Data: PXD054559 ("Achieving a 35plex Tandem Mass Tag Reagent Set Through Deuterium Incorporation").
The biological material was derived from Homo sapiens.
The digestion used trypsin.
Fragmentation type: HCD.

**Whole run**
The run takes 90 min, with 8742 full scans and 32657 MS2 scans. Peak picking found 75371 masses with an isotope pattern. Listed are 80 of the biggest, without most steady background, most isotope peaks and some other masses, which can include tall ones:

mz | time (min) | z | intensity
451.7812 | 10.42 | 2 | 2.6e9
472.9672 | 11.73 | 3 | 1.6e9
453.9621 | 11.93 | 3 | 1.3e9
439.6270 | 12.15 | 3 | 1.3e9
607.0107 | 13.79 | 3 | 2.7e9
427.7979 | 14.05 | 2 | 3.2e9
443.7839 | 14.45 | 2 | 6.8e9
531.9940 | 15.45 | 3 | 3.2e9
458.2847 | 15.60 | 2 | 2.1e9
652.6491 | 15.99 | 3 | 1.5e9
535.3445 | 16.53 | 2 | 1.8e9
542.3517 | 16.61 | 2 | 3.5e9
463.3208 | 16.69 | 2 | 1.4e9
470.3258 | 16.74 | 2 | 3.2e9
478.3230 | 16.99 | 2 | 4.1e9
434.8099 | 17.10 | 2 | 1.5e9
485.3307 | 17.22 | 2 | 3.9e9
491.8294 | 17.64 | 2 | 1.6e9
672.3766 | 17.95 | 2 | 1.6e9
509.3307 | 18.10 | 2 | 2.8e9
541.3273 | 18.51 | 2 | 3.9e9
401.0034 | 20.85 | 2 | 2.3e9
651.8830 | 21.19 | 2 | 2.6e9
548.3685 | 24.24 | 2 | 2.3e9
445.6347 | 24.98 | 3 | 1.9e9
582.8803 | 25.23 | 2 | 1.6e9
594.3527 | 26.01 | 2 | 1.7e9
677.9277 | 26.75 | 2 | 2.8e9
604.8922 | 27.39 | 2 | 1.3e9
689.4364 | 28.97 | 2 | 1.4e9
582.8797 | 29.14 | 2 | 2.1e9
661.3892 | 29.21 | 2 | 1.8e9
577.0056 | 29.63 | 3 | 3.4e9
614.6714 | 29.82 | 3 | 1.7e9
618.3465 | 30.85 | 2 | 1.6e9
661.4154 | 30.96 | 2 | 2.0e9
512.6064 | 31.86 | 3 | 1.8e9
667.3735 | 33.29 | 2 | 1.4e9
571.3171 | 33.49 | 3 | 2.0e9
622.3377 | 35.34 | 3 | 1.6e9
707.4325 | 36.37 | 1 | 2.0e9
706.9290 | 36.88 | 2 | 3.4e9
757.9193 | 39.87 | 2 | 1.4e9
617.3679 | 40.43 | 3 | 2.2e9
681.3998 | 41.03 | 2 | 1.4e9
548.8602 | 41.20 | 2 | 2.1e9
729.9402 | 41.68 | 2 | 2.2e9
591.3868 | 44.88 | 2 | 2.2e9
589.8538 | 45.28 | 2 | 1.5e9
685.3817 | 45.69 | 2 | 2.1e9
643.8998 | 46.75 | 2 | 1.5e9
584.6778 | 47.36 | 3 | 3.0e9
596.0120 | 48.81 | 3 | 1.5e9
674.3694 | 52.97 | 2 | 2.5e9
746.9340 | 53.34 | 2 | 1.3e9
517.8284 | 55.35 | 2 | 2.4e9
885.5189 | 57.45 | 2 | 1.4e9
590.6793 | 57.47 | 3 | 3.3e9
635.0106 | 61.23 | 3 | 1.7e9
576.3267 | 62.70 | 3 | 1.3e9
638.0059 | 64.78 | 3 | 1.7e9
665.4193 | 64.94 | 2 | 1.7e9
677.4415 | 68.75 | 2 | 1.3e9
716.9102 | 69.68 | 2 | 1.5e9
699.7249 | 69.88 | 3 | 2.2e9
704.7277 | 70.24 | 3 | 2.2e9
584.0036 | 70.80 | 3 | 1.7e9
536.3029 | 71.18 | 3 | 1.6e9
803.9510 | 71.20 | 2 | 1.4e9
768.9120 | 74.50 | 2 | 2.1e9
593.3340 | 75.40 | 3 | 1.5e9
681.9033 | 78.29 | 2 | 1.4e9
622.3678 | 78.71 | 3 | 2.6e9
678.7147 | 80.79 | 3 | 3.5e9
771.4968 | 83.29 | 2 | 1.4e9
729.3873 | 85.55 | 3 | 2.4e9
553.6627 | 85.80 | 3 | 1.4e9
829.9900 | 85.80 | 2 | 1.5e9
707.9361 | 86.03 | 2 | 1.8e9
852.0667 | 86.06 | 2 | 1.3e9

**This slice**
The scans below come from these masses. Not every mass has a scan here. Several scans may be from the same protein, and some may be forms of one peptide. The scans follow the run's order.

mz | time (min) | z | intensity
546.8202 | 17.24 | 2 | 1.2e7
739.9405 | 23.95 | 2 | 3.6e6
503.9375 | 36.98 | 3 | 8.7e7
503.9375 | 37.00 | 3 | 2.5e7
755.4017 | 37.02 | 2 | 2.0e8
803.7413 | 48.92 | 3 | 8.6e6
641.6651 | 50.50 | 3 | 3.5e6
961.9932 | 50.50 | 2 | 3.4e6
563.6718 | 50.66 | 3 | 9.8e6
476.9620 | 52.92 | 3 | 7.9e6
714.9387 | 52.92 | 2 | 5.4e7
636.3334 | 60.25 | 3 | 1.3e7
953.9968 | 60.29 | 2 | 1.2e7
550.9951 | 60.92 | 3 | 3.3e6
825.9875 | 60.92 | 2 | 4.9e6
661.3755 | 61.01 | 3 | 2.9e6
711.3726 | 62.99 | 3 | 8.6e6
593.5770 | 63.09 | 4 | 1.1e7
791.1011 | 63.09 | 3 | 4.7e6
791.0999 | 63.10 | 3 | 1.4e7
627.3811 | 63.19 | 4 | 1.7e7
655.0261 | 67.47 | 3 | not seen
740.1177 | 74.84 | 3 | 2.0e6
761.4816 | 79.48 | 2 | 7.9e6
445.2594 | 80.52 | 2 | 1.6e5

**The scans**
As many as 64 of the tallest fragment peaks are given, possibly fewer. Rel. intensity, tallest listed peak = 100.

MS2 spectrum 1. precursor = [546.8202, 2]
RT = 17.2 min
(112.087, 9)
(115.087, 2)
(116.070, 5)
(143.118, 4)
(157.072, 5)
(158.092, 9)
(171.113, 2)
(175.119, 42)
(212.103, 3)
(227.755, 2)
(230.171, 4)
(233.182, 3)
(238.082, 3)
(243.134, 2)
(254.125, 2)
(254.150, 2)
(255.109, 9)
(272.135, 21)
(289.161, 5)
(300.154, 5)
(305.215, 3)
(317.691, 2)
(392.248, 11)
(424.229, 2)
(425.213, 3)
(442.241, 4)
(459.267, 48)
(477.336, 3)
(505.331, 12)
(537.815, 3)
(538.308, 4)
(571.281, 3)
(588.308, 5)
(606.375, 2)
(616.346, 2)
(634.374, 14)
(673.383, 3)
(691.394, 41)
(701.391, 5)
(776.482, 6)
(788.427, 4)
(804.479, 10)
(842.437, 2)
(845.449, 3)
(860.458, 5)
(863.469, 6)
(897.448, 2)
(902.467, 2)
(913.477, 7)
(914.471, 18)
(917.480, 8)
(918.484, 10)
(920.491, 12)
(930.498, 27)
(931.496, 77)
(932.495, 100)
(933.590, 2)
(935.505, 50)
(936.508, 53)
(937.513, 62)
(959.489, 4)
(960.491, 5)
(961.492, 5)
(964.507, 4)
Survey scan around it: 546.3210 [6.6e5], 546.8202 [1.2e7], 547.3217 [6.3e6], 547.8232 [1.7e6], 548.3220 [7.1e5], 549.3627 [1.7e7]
Candidate: (tmtpro)-SIEGINR (high, 99%)
Protein: Tyrosine--tRNA ligase, cytoplasmic (YARS1, P54577)
Matched peaks:
mz,ion
175.119,y1
289.161,y2
459.267,y4
588.308,y5
701.391,y6
392.248,b1
505.331,b2
634.374,b3
691.394,b4
804.479,b5
158.092,y1-NH3
272.135,y2-NH3
442.241,y4-NH3
571.281,y5-NH3
673.383,b4-H2O
477.336,a2
606.375,a3
776.482,a5
537.815,p-H2O²⁺
538.308,p-NH3²⁺
300.154,IEG internal
112.087,imm. R-NH3
305.215,cleaved tag

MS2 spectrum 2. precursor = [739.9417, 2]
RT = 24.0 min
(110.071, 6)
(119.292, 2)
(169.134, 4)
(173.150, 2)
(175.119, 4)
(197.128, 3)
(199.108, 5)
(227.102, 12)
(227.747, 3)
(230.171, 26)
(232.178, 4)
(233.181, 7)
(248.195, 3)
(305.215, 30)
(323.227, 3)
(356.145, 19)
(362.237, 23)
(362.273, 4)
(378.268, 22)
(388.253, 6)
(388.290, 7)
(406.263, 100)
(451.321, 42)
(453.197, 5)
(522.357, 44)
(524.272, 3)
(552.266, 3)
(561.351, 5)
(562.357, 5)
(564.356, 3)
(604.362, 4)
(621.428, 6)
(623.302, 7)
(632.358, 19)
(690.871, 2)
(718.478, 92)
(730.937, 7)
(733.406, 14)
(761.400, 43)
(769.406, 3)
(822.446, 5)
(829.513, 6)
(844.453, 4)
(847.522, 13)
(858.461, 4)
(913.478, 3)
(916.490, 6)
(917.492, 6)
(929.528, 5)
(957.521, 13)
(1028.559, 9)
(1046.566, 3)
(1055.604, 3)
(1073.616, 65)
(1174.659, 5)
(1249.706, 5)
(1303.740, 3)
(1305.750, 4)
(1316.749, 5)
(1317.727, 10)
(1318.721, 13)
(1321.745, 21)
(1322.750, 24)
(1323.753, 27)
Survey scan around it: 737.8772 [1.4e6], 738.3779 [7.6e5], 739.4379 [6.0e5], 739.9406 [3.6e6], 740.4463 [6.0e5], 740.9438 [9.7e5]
Candidate: (tmtpro)-TPEEPVAK(tmtpro) (high, 99%)
Protein: Zinc finger protein 512B (ZNF512B, Q96KM6)
Matched peaks:
mz,ion
451.321,y1
522.357,y2
621.428,y3
718.478,y4
847.522,y5
1073.616,y7
406.263,b1
632.358,b3
761.400,b4
858.461,b5
957.521,b6
1028.559,b7
829.513,y5-H2O
1055.604,y7-H2O
378.268,a1
604.362,a3
733.406,a4
929.528,a6
730.937,p-H2O²⁺
169.134,PV-CO internal
197.128,PV internal
199.108,PE-CO internal
227.102,PE internal
356.145,PEE internal
453.197,PEEP internal
552.266,PEEPV internal
623.302,PEEPVA internal
305.215,cleaved tag

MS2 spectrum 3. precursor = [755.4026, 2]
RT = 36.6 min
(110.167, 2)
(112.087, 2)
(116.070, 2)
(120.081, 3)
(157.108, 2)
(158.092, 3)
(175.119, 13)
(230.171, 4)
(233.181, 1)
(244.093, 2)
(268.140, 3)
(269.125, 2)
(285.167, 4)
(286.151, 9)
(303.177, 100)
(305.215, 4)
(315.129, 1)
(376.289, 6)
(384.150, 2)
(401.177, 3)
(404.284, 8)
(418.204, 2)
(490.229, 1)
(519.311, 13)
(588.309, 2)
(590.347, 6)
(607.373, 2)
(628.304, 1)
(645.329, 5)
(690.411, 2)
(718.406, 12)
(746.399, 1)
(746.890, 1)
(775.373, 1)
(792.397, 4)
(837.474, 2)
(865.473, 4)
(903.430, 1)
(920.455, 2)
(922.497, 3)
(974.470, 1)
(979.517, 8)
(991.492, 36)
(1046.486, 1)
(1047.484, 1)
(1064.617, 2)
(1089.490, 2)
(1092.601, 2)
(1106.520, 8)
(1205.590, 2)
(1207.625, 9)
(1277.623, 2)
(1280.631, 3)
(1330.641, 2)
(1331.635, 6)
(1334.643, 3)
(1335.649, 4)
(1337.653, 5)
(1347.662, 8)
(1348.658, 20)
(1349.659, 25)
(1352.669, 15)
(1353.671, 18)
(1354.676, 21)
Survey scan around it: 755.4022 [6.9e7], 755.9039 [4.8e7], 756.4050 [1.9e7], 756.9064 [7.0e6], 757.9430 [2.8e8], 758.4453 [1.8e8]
Candidate: (tmtpro)-VDAQFGGIDQR (high, 99%)
Protein: Tyrosine--tRNA ligase, cytoplasmic (YARS1, P54577)
Matched peaks:
mz,ion
175.119,y1
303.177,y2
418.204,y3
588.309,y5
645.329,y6
792.397,y7
920.455,y8
991.492,y9
1106.520,y10
404.284,b1
519.311,b2
590.347,b3
718.406,b4
865.473,b5
922.497,b6
979.517,b7
1092.601,b8
1207.625,b9
157.108,y1-H2O
158.092,y1-NH3
285.167,y2-H2O
286.151,y2-NH3
401.177,y3-NH3
628.304,y6-NH3
775.373,y7-NH3
903.430,y8-NH3
974.470,y9-NH3
1089.490,y10-NH3
376.289,a1
690.411,a4
837.474,a5
746.399,p-H2O²⁺
746.890,p-NH3²⁺
244.093,DQ internal
315.129,DAQ internal
112.087,imm. R-NH3
120.081,imm. F
305.215,cleaved tag

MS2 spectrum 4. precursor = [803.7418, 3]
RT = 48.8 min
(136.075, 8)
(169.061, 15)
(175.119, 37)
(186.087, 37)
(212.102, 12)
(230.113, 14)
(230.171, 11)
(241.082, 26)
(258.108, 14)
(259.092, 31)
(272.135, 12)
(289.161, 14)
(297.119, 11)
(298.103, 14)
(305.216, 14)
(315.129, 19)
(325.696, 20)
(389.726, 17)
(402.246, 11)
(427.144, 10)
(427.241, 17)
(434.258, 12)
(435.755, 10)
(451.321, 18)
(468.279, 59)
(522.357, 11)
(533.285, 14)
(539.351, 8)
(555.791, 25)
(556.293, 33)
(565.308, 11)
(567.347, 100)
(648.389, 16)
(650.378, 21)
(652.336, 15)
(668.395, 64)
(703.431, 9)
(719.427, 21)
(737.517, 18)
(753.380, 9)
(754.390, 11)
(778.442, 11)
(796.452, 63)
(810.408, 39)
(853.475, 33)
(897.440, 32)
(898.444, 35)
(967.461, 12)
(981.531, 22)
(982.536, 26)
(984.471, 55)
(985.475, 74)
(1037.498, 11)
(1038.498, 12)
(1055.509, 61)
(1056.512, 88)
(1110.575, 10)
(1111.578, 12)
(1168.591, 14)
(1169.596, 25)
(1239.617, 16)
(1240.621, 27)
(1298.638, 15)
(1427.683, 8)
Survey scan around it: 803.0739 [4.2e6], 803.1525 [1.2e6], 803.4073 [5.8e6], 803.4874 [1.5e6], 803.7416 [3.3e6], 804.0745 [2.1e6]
Candidate: none found

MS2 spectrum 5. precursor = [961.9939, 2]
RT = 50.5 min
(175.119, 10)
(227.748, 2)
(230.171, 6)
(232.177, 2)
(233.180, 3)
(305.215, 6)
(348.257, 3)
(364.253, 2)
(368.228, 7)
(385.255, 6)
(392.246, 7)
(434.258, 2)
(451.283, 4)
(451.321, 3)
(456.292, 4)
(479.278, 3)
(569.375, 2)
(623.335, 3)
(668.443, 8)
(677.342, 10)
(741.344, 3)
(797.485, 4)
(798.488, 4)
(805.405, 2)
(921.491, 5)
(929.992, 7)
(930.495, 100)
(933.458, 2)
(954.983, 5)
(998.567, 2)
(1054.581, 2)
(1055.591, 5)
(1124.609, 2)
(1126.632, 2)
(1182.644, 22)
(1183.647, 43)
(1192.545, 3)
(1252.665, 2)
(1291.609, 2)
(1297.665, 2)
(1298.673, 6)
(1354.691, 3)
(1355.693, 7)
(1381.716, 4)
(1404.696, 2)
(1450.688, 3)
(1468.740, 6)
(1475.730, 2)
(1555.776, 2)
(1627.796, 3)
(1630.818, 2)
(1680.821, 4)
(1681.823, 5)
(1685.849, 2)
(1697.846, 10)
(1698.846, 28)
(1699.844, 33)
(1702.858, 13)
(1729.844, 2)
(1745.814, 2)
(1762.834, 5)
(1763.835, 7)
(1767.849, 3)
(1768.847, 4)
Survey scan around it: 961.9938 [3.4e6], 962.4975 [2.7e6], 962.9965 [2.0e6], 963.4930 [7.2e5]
Candidate: (tmtpro)-SSM(ox)DGAGAEEVLAPLR (high, 99%)
Protein: Glycine--tRNA ligase (GARS1, P41250)
Matched peaks:
mz,ion
175.119,y1
385.255,y3
456.292,y4
569.375,y5
668.443,y6
797.485,y7
1054.581,y10
1182.644,y12
1297.665,y13
392.246,b1
479.278,b2
741.344,b4
368.228,y3-NH3
677.342,b4-CH4SO
805.405,b6-CH4SO
933.458,b8-CH4SO
364.253,a1
451.283,a2
929.992,p-CH4SO²⁺
305.215,cleaved tag
798.488,y7 iso1

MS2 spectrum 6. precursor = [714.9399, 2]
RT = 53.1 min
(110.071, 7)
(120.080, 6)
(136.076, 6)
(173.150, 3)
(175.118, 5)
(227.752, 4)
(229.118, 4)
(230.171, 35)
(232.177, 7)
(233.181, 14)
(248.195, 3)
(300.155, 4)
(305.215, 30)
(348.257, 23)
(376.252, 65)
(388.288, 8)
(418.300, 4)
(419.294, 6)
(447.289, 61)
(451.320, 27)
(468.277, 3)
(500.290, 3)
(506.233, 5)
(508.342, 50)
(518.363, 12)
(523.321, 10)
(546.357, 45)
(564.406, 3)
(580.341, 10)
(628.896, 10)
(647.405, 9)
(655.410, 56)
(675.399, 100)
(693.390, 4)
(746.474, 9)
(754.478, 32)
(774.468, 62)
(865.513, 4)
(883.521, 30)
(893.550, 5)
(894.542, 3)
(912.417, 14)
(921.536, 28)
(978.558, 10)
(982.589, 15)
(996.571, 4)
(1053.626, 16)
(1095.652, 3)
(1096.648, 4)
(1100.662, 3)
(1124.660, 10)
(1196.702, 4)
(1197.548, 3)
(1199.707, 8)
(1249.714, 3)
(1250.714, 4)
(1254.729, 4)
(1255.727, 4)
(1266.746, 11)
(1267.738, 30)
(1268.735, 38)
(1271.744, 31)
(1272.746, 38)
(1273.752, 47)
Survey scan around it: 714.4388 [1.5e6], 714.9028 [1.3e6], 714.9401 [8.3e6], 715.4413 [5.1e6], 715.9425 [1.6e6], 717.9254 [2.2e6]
Candidate: (tmtpro)-AAVEVFGK(tmtpro) (high, 99%)
Protein: HAUS augmin-like complex subunit 7 (HAUS7, Q99871)
Matched peaks:
mz,ion
451.320,y1
508.342,y2
655.410,y3
754.478,y4
883.521,y5
982.589,y6
1053.626,y7
376.252,b1
447.289,b2
546.357,b3
675.399,b4
774.468,b5
921.536,b6
978.558,b7
865.513,y5-H2O
348.257,a1
419.294,a2
518.363,a3
647.405,a4
746.474,a5
229.118,VE internal
300.155,AVE internal
120.080,imm. F
305.215,cleaved tag

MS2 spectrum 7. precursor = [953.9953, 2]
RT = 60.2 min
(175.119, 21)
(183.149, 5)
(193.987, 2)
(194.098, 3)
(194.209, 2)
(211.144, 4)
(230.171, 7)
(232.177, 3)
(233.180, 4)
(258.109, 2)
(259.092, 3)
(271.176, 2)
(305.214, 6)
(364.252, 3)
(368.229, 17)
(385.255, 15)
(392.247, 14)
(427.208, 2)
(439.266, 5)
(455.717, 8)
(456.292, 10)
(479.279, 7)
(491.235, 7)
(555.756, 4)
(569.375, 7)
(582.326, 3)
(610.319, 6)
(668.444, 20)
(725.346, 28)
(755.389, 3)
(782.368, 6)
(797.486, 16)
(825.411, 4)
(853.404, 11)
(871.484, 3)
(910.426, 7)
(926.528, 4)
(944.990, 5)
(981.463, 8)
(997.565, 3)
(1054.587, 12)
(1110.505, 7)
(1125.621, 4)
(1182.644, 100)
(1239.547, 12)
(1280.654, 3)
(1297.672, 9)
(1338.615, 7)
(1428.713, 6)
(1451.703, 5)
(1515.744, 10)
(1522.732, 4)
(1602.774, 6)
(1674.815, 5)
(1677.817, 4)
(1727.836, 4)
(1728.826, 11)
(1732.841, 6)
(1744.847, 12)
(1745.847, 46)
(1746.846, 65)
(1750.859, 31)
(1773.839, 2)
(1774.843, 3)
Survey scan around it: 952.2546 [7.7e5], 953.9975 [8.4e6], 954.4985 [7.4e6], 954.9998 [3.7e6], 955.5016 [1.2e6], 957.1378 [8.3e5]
Relative to scan 5, this peptide measures about 16.00 Da lighter. The peaks in common include that scan's y3, y4, y5, y6, y7, y10, y12 and y13. Shifted by that mass: that scan's b4 to 725.346.
Candidate: (tmtpro)-SSMDGAGAEEVLAPLR (high, 99%)
Protein: Glycine--tRNA ligase (GARS1, P41250)
Matched peaks:
mz,ion
175.119,y1
385.255,y3
456.292,y4
569.375,y5
668.444,y6
797.486,y7
926.528,y8
997.565,y9
1054.587,y10
1125.621,y11
1182.644,y12
1297.672,y13
1428.713,y14
1515.744,y15
392.247,b1
479.279,b2
610.319,b3
725.346,b4
782.368,b5
853.404,b6
910.426,b7
981.463,b8
1110.505,b9
1239.547,b10
1338.615,b11
1451.703,b12
1522.732,b13
271.176,y2-NH3
368.229,y3-NH3
439.266,y4-NH3
1280.654,y13-NH3
364.252,a1
582.326,a3
825.411,a6
944.990,p-H2O²⁺
183.149,PL-CO internal
211.144,PL internal
258.109,GAE internal
259.092,EE internal
305.214,cleaved tag

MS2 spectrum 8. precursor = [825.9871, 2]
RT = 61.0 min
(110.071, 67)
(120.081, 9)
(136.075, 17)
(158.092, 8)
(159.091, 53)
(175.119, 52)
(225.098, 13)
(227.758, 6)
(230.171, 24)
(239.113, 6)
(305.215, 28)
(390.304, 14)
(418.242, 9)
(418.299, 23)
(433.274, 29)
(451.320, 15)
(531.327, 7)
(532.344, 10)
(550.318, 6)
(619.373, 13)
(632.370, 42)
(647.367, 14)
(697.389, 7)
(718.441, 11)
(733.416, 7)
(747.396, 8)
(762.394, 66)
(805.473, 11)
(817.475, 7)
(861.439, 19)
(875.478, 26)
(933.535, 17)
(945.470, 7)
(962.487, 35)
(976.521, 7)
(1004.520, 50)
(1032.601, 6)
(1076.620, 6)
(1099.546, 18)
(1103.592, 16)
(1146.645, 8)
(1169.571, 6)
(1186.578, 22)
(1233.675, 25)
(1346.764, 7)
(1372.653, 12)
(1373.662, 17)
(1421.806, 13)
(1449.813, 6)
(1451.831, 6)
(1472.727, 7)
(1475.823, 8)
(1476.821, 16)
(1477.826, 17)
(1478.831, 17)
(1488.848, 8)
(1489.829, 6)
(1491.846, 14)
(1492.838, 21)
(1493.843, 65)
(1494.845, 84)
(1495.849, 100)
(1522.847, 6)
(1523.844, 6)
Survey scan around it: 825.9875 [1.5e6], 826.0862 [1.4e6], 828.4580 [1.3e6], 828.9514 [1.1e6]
Candidate: (tmtpro)-LSNVSLTGVSTIR (high, 99%)
Protein: Serine/threonine-protein kinase D1 (PRKD1, Q15139)
Matched peaks:
mz,ion
175.119,y1
632.370,y6
733.416,y7
933.535,y9
1032.601,y10
1146.645,y11
1233.675,y12
418.299,b1
619.373,b3
718.441,b4
805.473,b5
1076.620,b8
158.092,y1-NH3
390.304,a1
817.475,p-NH3²⁺
305.215,cleaved tag

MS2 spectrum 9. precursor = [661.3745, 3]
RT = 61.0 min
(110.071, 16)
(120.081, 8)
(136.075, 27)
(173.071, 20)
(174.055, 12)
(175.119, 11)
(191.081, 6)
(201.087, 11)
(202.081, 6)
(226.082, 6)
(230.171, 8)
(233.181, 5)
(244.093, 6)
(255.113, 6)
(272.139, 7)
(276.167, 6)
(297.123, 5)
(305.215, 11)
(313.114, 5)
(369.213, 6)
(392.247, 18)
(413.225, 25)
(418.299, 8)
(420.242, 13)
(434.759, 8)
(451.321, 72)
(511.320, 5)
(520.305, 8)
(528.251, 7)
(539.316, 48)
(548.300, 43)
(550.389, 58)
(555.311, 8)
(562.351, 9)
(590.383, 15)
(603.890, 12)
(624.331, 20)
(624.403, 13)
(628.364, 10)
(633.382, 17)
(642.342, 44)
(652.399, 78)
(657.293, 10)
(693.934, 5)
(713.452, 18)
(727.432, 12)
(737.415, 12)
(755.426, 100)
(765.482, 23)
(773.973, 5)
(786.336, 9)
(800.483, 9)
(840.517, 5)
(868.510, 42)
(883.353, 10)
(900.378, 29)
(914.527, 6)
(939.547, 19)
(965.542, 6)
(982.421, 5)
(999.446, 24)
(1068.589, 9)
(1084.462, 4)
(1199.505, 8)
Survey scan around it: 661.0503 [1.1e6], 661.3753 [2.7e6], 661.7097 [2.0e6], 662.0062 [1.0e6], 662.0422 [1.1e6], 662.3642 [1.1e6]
Candidate: (tmtpro)-SYSLLAENSYVK(tmtpro) (high, 99%)
Protein: AP-3 complex subunit delta-1 (AP3D1, O14617)
Matched peaks:
mz,ion
451.321,y1
550.389,y2
713.452,y3
800.483,y4
914.527,y5
392.247,b1
555.311,b2
642.342,b3
755.426,b4
868.510,b5
939.547,b6
1068.589,b7
624.331,b3-H2O
737.415,b4-H2O
727.432,a4
840.517,a5
201.087,AE internal
202.081,NS internal
226.082,EN-H2O internal
244.093,EN internal
136.075,imm. Y
305.215,cleaved tag

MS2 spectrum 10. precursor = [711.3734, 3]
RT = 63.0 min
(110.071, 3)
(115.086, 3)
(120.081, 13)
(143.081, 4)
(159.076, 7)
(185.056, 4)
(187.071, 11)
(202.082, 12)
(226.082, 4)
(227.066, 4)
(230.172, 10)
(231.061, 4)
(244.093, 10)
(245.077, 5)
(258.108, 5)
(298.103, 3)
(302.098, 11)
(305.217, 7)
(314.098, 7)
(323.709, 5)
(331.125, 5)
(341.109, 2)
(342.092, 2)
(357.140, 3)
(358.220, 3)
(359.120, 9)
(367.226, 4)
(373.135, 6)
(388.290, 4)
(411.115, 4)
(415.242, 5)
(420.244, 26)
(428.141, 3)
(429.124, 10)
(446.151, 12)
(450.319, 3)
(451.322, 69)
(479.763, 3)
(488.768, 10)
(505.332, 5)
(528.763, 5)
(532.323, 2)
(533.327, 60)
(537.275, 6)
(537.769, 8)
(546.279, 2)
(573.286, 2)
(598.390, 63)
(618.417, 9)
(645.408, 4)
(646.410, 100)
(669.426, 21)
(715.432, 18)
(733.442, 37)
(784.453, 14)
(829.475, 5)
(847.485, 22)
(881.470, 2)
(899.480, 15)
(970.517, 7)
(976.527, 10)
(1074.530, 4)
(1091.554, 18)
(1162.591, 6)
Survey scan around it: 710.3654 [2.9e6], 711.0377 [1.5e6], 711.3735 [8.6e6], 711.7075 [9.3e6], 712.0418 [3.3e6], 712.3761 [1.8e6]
Candidate: (tmtpro)-DLLSNEDAADDAFK(tmtpro) (high, 99%)
Protein: Sodium-dependent neutral amino acid transporter B(0)AT2 (SLC6A15, Q9H2J7)
Matched peaks:
mz,ion
451.322,y1
598.390,y2
669.426,y3
784.453,y4
899.480,y5
970.517,y6
420.244,b1
533.327,b2
646.410,b3
733.442,b4
847.485,b5
976.527,b6
1091.554,b7
1162.591,b8
881.470,y5-H2O
715.432,b4-H2O
829.475,b5-H2O
1074.530,b7-NH3
505.332,a2
618.417,a3
115.086,AA-CO internal
143.081,AA internal
159.076,DA-CO internal
187.071,DA internal
202.082,SN internal
226.082,NE-H2O internal
227.066,ED-H2O internal
231.061,DD internal
244.093,NE internal
245.077,ED internal
258.108,DAA internal
302.098,ADD internal
331.125,SNE internal
341.109,NED-H2O internal
359.120,NED internal
373.135,DAAD internal
446.151,SNED internal
120.081,imm. F
305.217,cleaved tag

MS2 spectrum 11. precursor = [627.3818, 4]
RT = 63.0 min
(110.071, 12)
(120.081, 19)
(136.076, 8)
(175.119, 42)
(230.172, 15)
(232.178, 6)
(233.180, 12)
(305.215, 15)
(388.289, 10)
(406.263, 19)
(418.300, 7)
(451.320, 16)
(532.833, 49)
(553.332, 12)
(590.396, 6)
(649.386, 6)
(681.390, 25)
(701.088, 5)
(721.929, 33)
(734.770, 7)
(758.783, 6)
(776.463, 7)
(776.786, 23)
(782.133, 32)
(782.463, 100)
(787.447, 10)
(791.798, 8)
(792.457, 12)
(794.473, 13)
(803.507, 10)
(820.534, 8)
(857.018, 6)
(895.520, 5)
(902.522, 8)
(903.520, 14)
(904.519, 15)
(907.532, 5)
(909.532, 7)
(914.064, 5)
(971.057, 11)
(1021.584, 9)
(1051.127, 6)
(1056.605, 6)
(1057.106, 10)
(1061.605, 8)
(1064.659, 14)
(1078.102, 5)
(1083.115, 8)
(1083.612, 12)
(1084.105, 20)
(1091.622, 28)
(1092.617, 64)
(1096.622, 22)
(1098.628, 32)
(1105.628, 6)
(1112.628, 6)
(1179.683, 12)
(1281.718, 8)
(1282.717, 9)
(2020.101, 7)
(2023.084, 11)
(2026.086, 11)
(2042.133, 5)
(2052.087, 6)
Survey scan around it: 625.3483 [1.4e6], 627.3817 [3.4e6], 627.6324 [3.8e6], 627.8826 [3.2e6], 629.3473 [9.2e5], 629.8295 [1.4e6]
Candidate: (tmtpro)-TFQLTK(tmtpro)DMINVK(tmtpro)R (high, 99%)
Protein: Glycine--tRNA ligase (GARS1, P41250)
Matched peaks:
mz,ion
175.119,y1
820.534,y4
1064.659,y6
532.833,y6²⁺
1179.683,y7
857.018,y9²⁺
1051.127,y12²⁺
701.088,y12³⁺
406.263,b1
553.332,b2
681.390,b3
794.473,b4
895.520,b5
721.929,b7²⁺
787.447,b8²⁺
590.396,y2-NH3
803.507,y4-NH3
776.463,b4-H2O
649.386,TK(tmtpro)D internal
792.457,K(tmtpro)DMI internal
120.081,imm. F
305.215,cleaved tag

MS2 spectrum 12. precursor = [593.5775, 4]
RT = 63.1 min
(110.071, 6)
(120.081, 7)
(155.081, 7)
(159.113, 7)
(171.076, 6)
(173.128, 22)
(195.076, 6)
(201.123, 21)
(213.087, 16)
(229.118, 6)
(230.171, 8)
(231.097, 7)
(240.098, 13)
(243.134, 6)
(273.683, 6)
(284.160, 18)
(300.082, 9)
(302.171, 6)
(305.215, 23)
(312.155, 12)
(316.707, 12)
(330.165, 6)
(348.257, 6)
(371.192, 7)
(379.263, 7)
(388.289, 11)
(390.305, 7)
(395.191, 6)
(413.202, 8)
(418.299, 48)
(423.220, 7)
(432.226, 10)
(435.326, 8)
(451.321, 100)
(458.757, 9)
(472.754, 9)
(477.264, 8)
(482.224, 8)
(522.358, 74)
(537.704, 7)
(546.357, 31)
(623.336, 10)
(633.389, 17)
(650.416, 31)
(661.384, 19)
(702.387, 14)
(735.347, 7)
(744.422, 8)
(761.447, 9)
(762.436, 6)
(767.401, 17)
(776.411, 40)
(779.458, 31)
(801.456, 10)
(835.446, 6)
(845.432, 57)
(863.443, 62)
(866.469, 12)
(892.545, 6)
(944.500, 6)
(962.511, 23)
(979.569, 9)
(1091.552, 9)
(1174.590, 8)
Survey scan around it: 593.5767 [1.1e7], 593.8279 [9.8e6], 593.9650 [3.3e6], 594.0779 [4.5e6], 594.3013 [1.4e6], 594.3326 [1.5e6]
Candidate: (tmtpro)-LQDDSVETVTSIEQAK(tmtpro) (high, 99%)
Protein: Protein farnesyltransferase subunit beta (FNTB, P49356)
Matched peaks:
mz,ion
451.321,y1
522.358,y2
650.416,y3
779.458,y4
892.545,y5
979.569,y6
418.299,b1
546.357,b2
661.384,b3
776.411,b4
863.443,b5
962.511,b6
1091.552,b7
761.447,y4-H2O
762.436,y4-NH3
845.432,b5-H2O
944.500,b6-H2O
1174.590,b8-H2O
390.305,a1
633.389,a3
835.446,a5
173.128,TV-CO internal
201.123,TV internal
213.087,ET-H2O internal
229.118,VE internal
231.097,ET internal
243.134,IE internal
284.160,TVT-H2O internal
302.171,TVT internal
312.155,VET-H2O internal
330.165,VET internal
371.192,IEQ internal
305.215,cleaved tag

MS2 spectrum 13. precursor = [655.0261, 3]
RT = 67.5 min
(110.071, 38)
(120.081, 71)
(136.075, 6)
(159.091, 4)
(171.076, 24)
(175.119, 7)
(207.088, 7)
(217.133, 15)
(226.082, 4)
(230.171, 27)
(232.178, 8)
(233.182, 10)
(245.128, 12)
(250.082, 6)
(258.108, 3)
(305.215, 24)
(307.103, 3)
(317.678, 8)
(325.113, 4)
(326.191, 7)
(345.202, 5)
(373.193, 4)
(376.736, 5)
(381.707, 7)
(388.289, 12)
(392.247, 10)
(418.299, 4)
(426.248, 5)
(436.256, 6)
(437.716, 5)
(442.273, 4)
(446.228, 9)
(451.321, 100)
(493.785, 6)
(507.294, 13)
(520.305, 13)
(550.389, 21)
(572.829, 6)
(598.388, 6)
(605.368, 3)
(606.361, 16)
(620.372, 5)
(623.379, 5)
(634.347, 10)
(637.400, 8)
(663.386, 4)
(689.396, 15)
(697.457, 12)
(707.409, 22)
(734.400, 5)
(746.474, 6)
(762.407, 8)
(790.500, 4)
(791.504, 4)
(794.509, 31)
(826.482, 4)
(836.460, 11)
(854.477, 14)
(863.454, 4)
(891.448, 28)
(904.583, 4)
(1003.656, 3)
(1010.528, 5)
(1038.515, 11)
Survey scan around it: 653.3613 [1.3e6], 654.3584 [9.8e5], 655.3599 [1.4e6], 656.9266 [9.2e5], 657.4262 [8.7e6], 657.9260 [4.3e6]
Candidate: (tmtpro)-SQNQEFMPFVK(tmtpro) (high, 99%)
Protein: Glycine--tRNA ligase (GARS1, P41250)
Matched peaks:
mz,ion
451.321,y1
550.389,y2
697.457,y3
794.509,y4
392.247,b1
520.305,b2
634.347,b3
762.407,b4
891.448,b5
1038.515,b6
863.454,a5
1010.528,a6
217.133,PF-CO internal
245.128,PF internal
258.108,QE internal
120.081,imm. F
305.215,cleaved tag

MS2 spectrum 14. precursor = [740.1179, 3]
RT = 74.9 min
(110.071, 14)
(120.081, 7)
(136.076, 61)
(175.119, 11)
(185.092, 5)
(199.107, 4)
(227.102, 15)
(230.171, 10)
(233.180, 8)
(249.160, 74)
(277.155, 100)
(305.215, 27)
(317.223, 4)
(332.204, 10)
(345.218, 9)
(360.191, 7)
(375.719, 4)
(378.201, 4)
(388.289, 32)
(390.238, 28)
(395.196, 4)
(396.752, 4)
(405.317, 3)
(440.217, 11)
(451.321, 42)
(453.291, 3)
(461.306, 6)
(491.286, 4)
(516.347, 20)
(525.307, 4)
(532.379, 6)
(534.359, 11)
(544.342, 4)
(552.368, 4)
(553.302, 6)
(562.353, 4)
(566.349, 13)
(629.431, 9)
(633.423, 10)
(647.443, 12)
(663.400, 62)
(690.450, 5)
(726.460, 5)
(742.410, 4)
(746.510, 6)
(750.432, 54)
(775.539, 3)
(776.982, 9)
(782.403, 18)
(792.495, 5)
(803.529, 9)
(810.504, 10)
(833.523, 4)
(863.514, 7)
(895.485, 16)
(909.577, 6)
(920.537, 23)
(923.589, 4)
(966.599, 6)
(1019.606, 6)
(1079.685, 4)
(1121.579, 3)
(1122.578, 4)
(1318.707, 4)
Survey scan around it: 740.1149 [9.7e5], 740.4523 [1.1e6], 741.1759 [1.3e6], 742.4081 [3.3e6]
Candidate: IYLYLTK(tmtpro)VGISPDK(tmtpro) (high, 99%)
Protein: Glycine--tRNA ligase (GARS1, P41250)
Matched peaks:
mz,ion
451.321,y1
566.349,y2
663.400,y3
332.204,y3²⁺
750.432,y4
375.719,y4²⁺
863.514,y5
920.537,y6
1019.606,y7
726.460,y8²⁺
776.982,y9²⁺
833.523,y10²⁺
277.155,b2
390.238,b3
553.302,b4
249.160,a2
525.307,a4
185.092,SP internal
360.191,YLT-H2O internal
378.201,YLT internal
440.217,YLY internal
491.286,LYLT internal
516.347,TK(tmtpro)-H2O internal
532.379,K(tmtpro)V internal
534.359,TK(tmtpro) internal
629.431,LTK(tmtpro)-H2O internal
633.423,TK(tmtpro)V internal
647.443,LTK(tmtpro) internal
690.450,TK(tmtpro)VG internal
746.510,LTK(tmtpro)V internal
810.504,YLTK(tmtpro) internal
136.076,imm. Y
305.215,cleaved tag

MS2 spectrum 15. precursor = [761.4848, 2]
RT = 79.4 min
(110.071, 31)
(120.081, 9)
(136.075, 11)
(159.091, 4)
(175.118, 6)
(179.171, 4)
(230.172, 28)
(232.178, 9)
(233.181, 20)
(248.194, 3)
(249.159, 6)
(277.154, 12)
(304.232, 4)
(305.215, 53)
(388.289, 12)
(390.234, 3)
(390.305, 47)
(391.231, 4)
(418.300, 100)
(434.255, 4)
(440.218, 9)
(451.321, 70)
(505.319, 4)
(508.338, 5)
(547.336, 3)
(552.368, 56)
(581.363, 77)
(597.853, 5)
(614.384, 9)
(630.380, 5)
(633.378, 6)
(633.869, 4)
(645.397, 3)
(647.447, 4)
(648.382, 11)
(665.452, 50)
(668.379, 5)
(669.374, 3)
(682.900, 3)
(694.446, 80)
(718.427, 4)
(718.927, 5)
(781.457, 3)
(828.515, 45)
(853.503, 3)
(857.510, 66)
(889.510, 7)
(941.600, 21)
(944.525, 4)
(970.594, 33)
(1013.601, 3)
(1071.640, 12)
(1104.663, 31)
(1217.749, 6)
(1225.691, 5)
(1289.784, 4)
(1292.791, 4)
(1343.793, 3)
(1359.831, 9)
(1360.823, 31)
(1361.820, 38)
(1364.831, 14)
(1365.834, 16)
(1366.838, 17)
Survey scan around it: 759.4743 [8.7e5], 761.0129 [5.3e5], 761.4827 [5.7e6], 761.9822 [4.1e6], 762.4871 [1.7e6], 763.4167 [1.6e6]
Candidate: (tmtpro)-IYLYLTK(tmtpro) (fairly high, 90%)
Protein: Glycine--tRNA ligase (GARS1, P41250)
Matched peaks:
mz,ion
451.321,y1
552.368,y2
665.452,y3
828.515,y4
941.600,y5
1104.663,y6
418.300,b1
581.363,b2
694.446,b3
857.510,b4
970.594,b5
1071.640,b6
647.447,y3-H2O
390.305,a1
249.159,YL-CO internal
277.154,YL internal
440.218,YLY internal
136.075,imm. Y
305.215,cleaved tag

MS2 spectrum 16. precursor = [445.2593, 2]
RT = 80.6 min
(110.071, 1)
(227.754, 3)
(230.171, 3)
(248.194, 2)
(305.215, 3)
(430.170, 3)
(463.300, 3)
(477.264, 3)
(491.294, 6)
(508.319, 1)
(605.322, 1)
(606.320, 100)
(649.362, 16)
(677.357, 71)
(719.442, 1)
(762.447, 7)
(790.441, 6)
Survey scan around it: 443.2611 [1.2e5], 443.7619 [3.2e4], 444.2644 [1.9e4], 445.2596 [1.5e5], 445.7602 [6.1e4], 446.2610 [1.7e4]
Candidate: no peptide assigned

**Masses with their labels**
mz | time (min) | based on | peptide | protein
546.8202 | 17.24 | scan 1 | (tmtpro)-SIEGINR | YARS1
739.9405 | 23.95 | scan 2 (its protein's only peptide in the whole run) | (tmtpro)-TPEEPVAK(tmtpro) | ZNF512B (rests on one peptide)
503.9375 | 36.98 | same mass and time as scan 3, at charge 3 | (tmtpro)-VDAQFGGIDQR | YARS1
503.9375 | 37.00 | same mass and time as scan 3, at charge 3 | (tmtpro)-VDAQFGGIDQR | YARS1
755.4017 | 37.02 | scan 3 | (tmtpro)-VDAQFGGIDQR | YARS1
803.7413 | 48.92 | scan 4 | unknown | -
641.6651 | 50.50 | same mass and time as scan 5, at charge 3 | (tmtpro)-SSM(ox)DGAGAEEVLAPLR | GARS1
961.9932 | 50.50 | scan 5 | (tmtpro)-SSM(ox)DGAGAEEVLAPLR | GARS1
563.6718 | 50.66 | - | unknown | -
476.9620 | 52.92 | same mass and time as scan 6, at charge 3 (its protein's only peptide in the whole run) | (tmtpro)-AAVEVFGK(tmtpro) | HAUS7 (rests on one peptide)
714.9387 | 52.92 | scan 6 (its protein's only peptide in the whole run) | (tmtpro)-AAVEVFGK(tmtpro) | HAUS7 (rests on one peptide)
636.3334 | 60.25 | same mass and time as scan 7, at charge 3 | (tmtpro)-SSMDGAGAEEVLAPLR | GARS1
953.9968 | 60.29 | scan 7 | (tmtpro)-SSMDGAGAEEVLAPLR | GARS1
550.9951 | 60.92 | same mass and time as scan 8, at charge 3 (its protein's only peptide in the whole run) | (tmtpro)-LSNVSLTGVSTIR | PRKD1 (rests on one peptide)
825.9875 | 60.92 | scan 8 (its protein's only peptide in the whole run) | (tmtpro)-LSNVSLTGVSTIR | PRKD1 (rests on one peptide)
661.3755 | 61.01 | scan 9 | (tmtpro)-SYSLLAENSYVK(tmtpro) | AP3D1
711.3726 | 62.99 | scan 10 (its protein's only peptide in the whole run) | (tmtpro)-DLLSNEDAADDAFK(tmtpro) | SLC6A15 (rests on one peptide)
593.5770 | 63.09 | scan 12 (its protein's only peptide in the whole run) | (tmtpro)-LQDDSVETVTSIEQAK(tmtpro) | FNTB (rests on one peptide)
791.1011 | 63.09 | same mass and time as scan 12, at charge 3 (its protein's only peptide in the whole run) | (tmtpro)-LQDDSVETVTSIEQAK(tmtpro) | FNTB (rests on one peptide)
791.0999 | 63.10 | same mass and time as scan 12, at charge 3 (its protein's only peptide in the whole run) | (tmtpro)-LQDDSVETVTSIEQAK(tmtpro) | FNTB (rests on one peptide)
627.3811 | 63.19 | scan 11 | (tmtpro)-TFQLTK(tmtpro)DMINVK(tmtpro)R | GARS1
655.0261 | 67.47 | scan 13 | (tmtpro)-SQNQEFMPFVK(tmtpro) | GARS1
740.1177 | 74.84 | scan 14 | IYLYLTK(tmtpro)VGISPDK(tmtpro) | GARS1
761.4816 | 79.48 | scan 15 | (tmtpro)-IYLYLTK(tmtpro) | GARS1
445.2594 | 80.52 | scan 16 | unknown | -

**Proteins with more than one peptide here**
- Scans 1 and 3: 2 peptides of Tyrosine--tRNA ligase, cytoplasmic (YARS1, P54577). These scans cover residues 179-189 and 444-450 of its 528 residues.
- Scans 5, 7, 11, 13, 14 and 15: 5 peptides of Glycine--tRNA ligase (GARS1, P41250). These scans cover residues 53-68, 413-426, 548-560 and 622-632 of its 739 residues.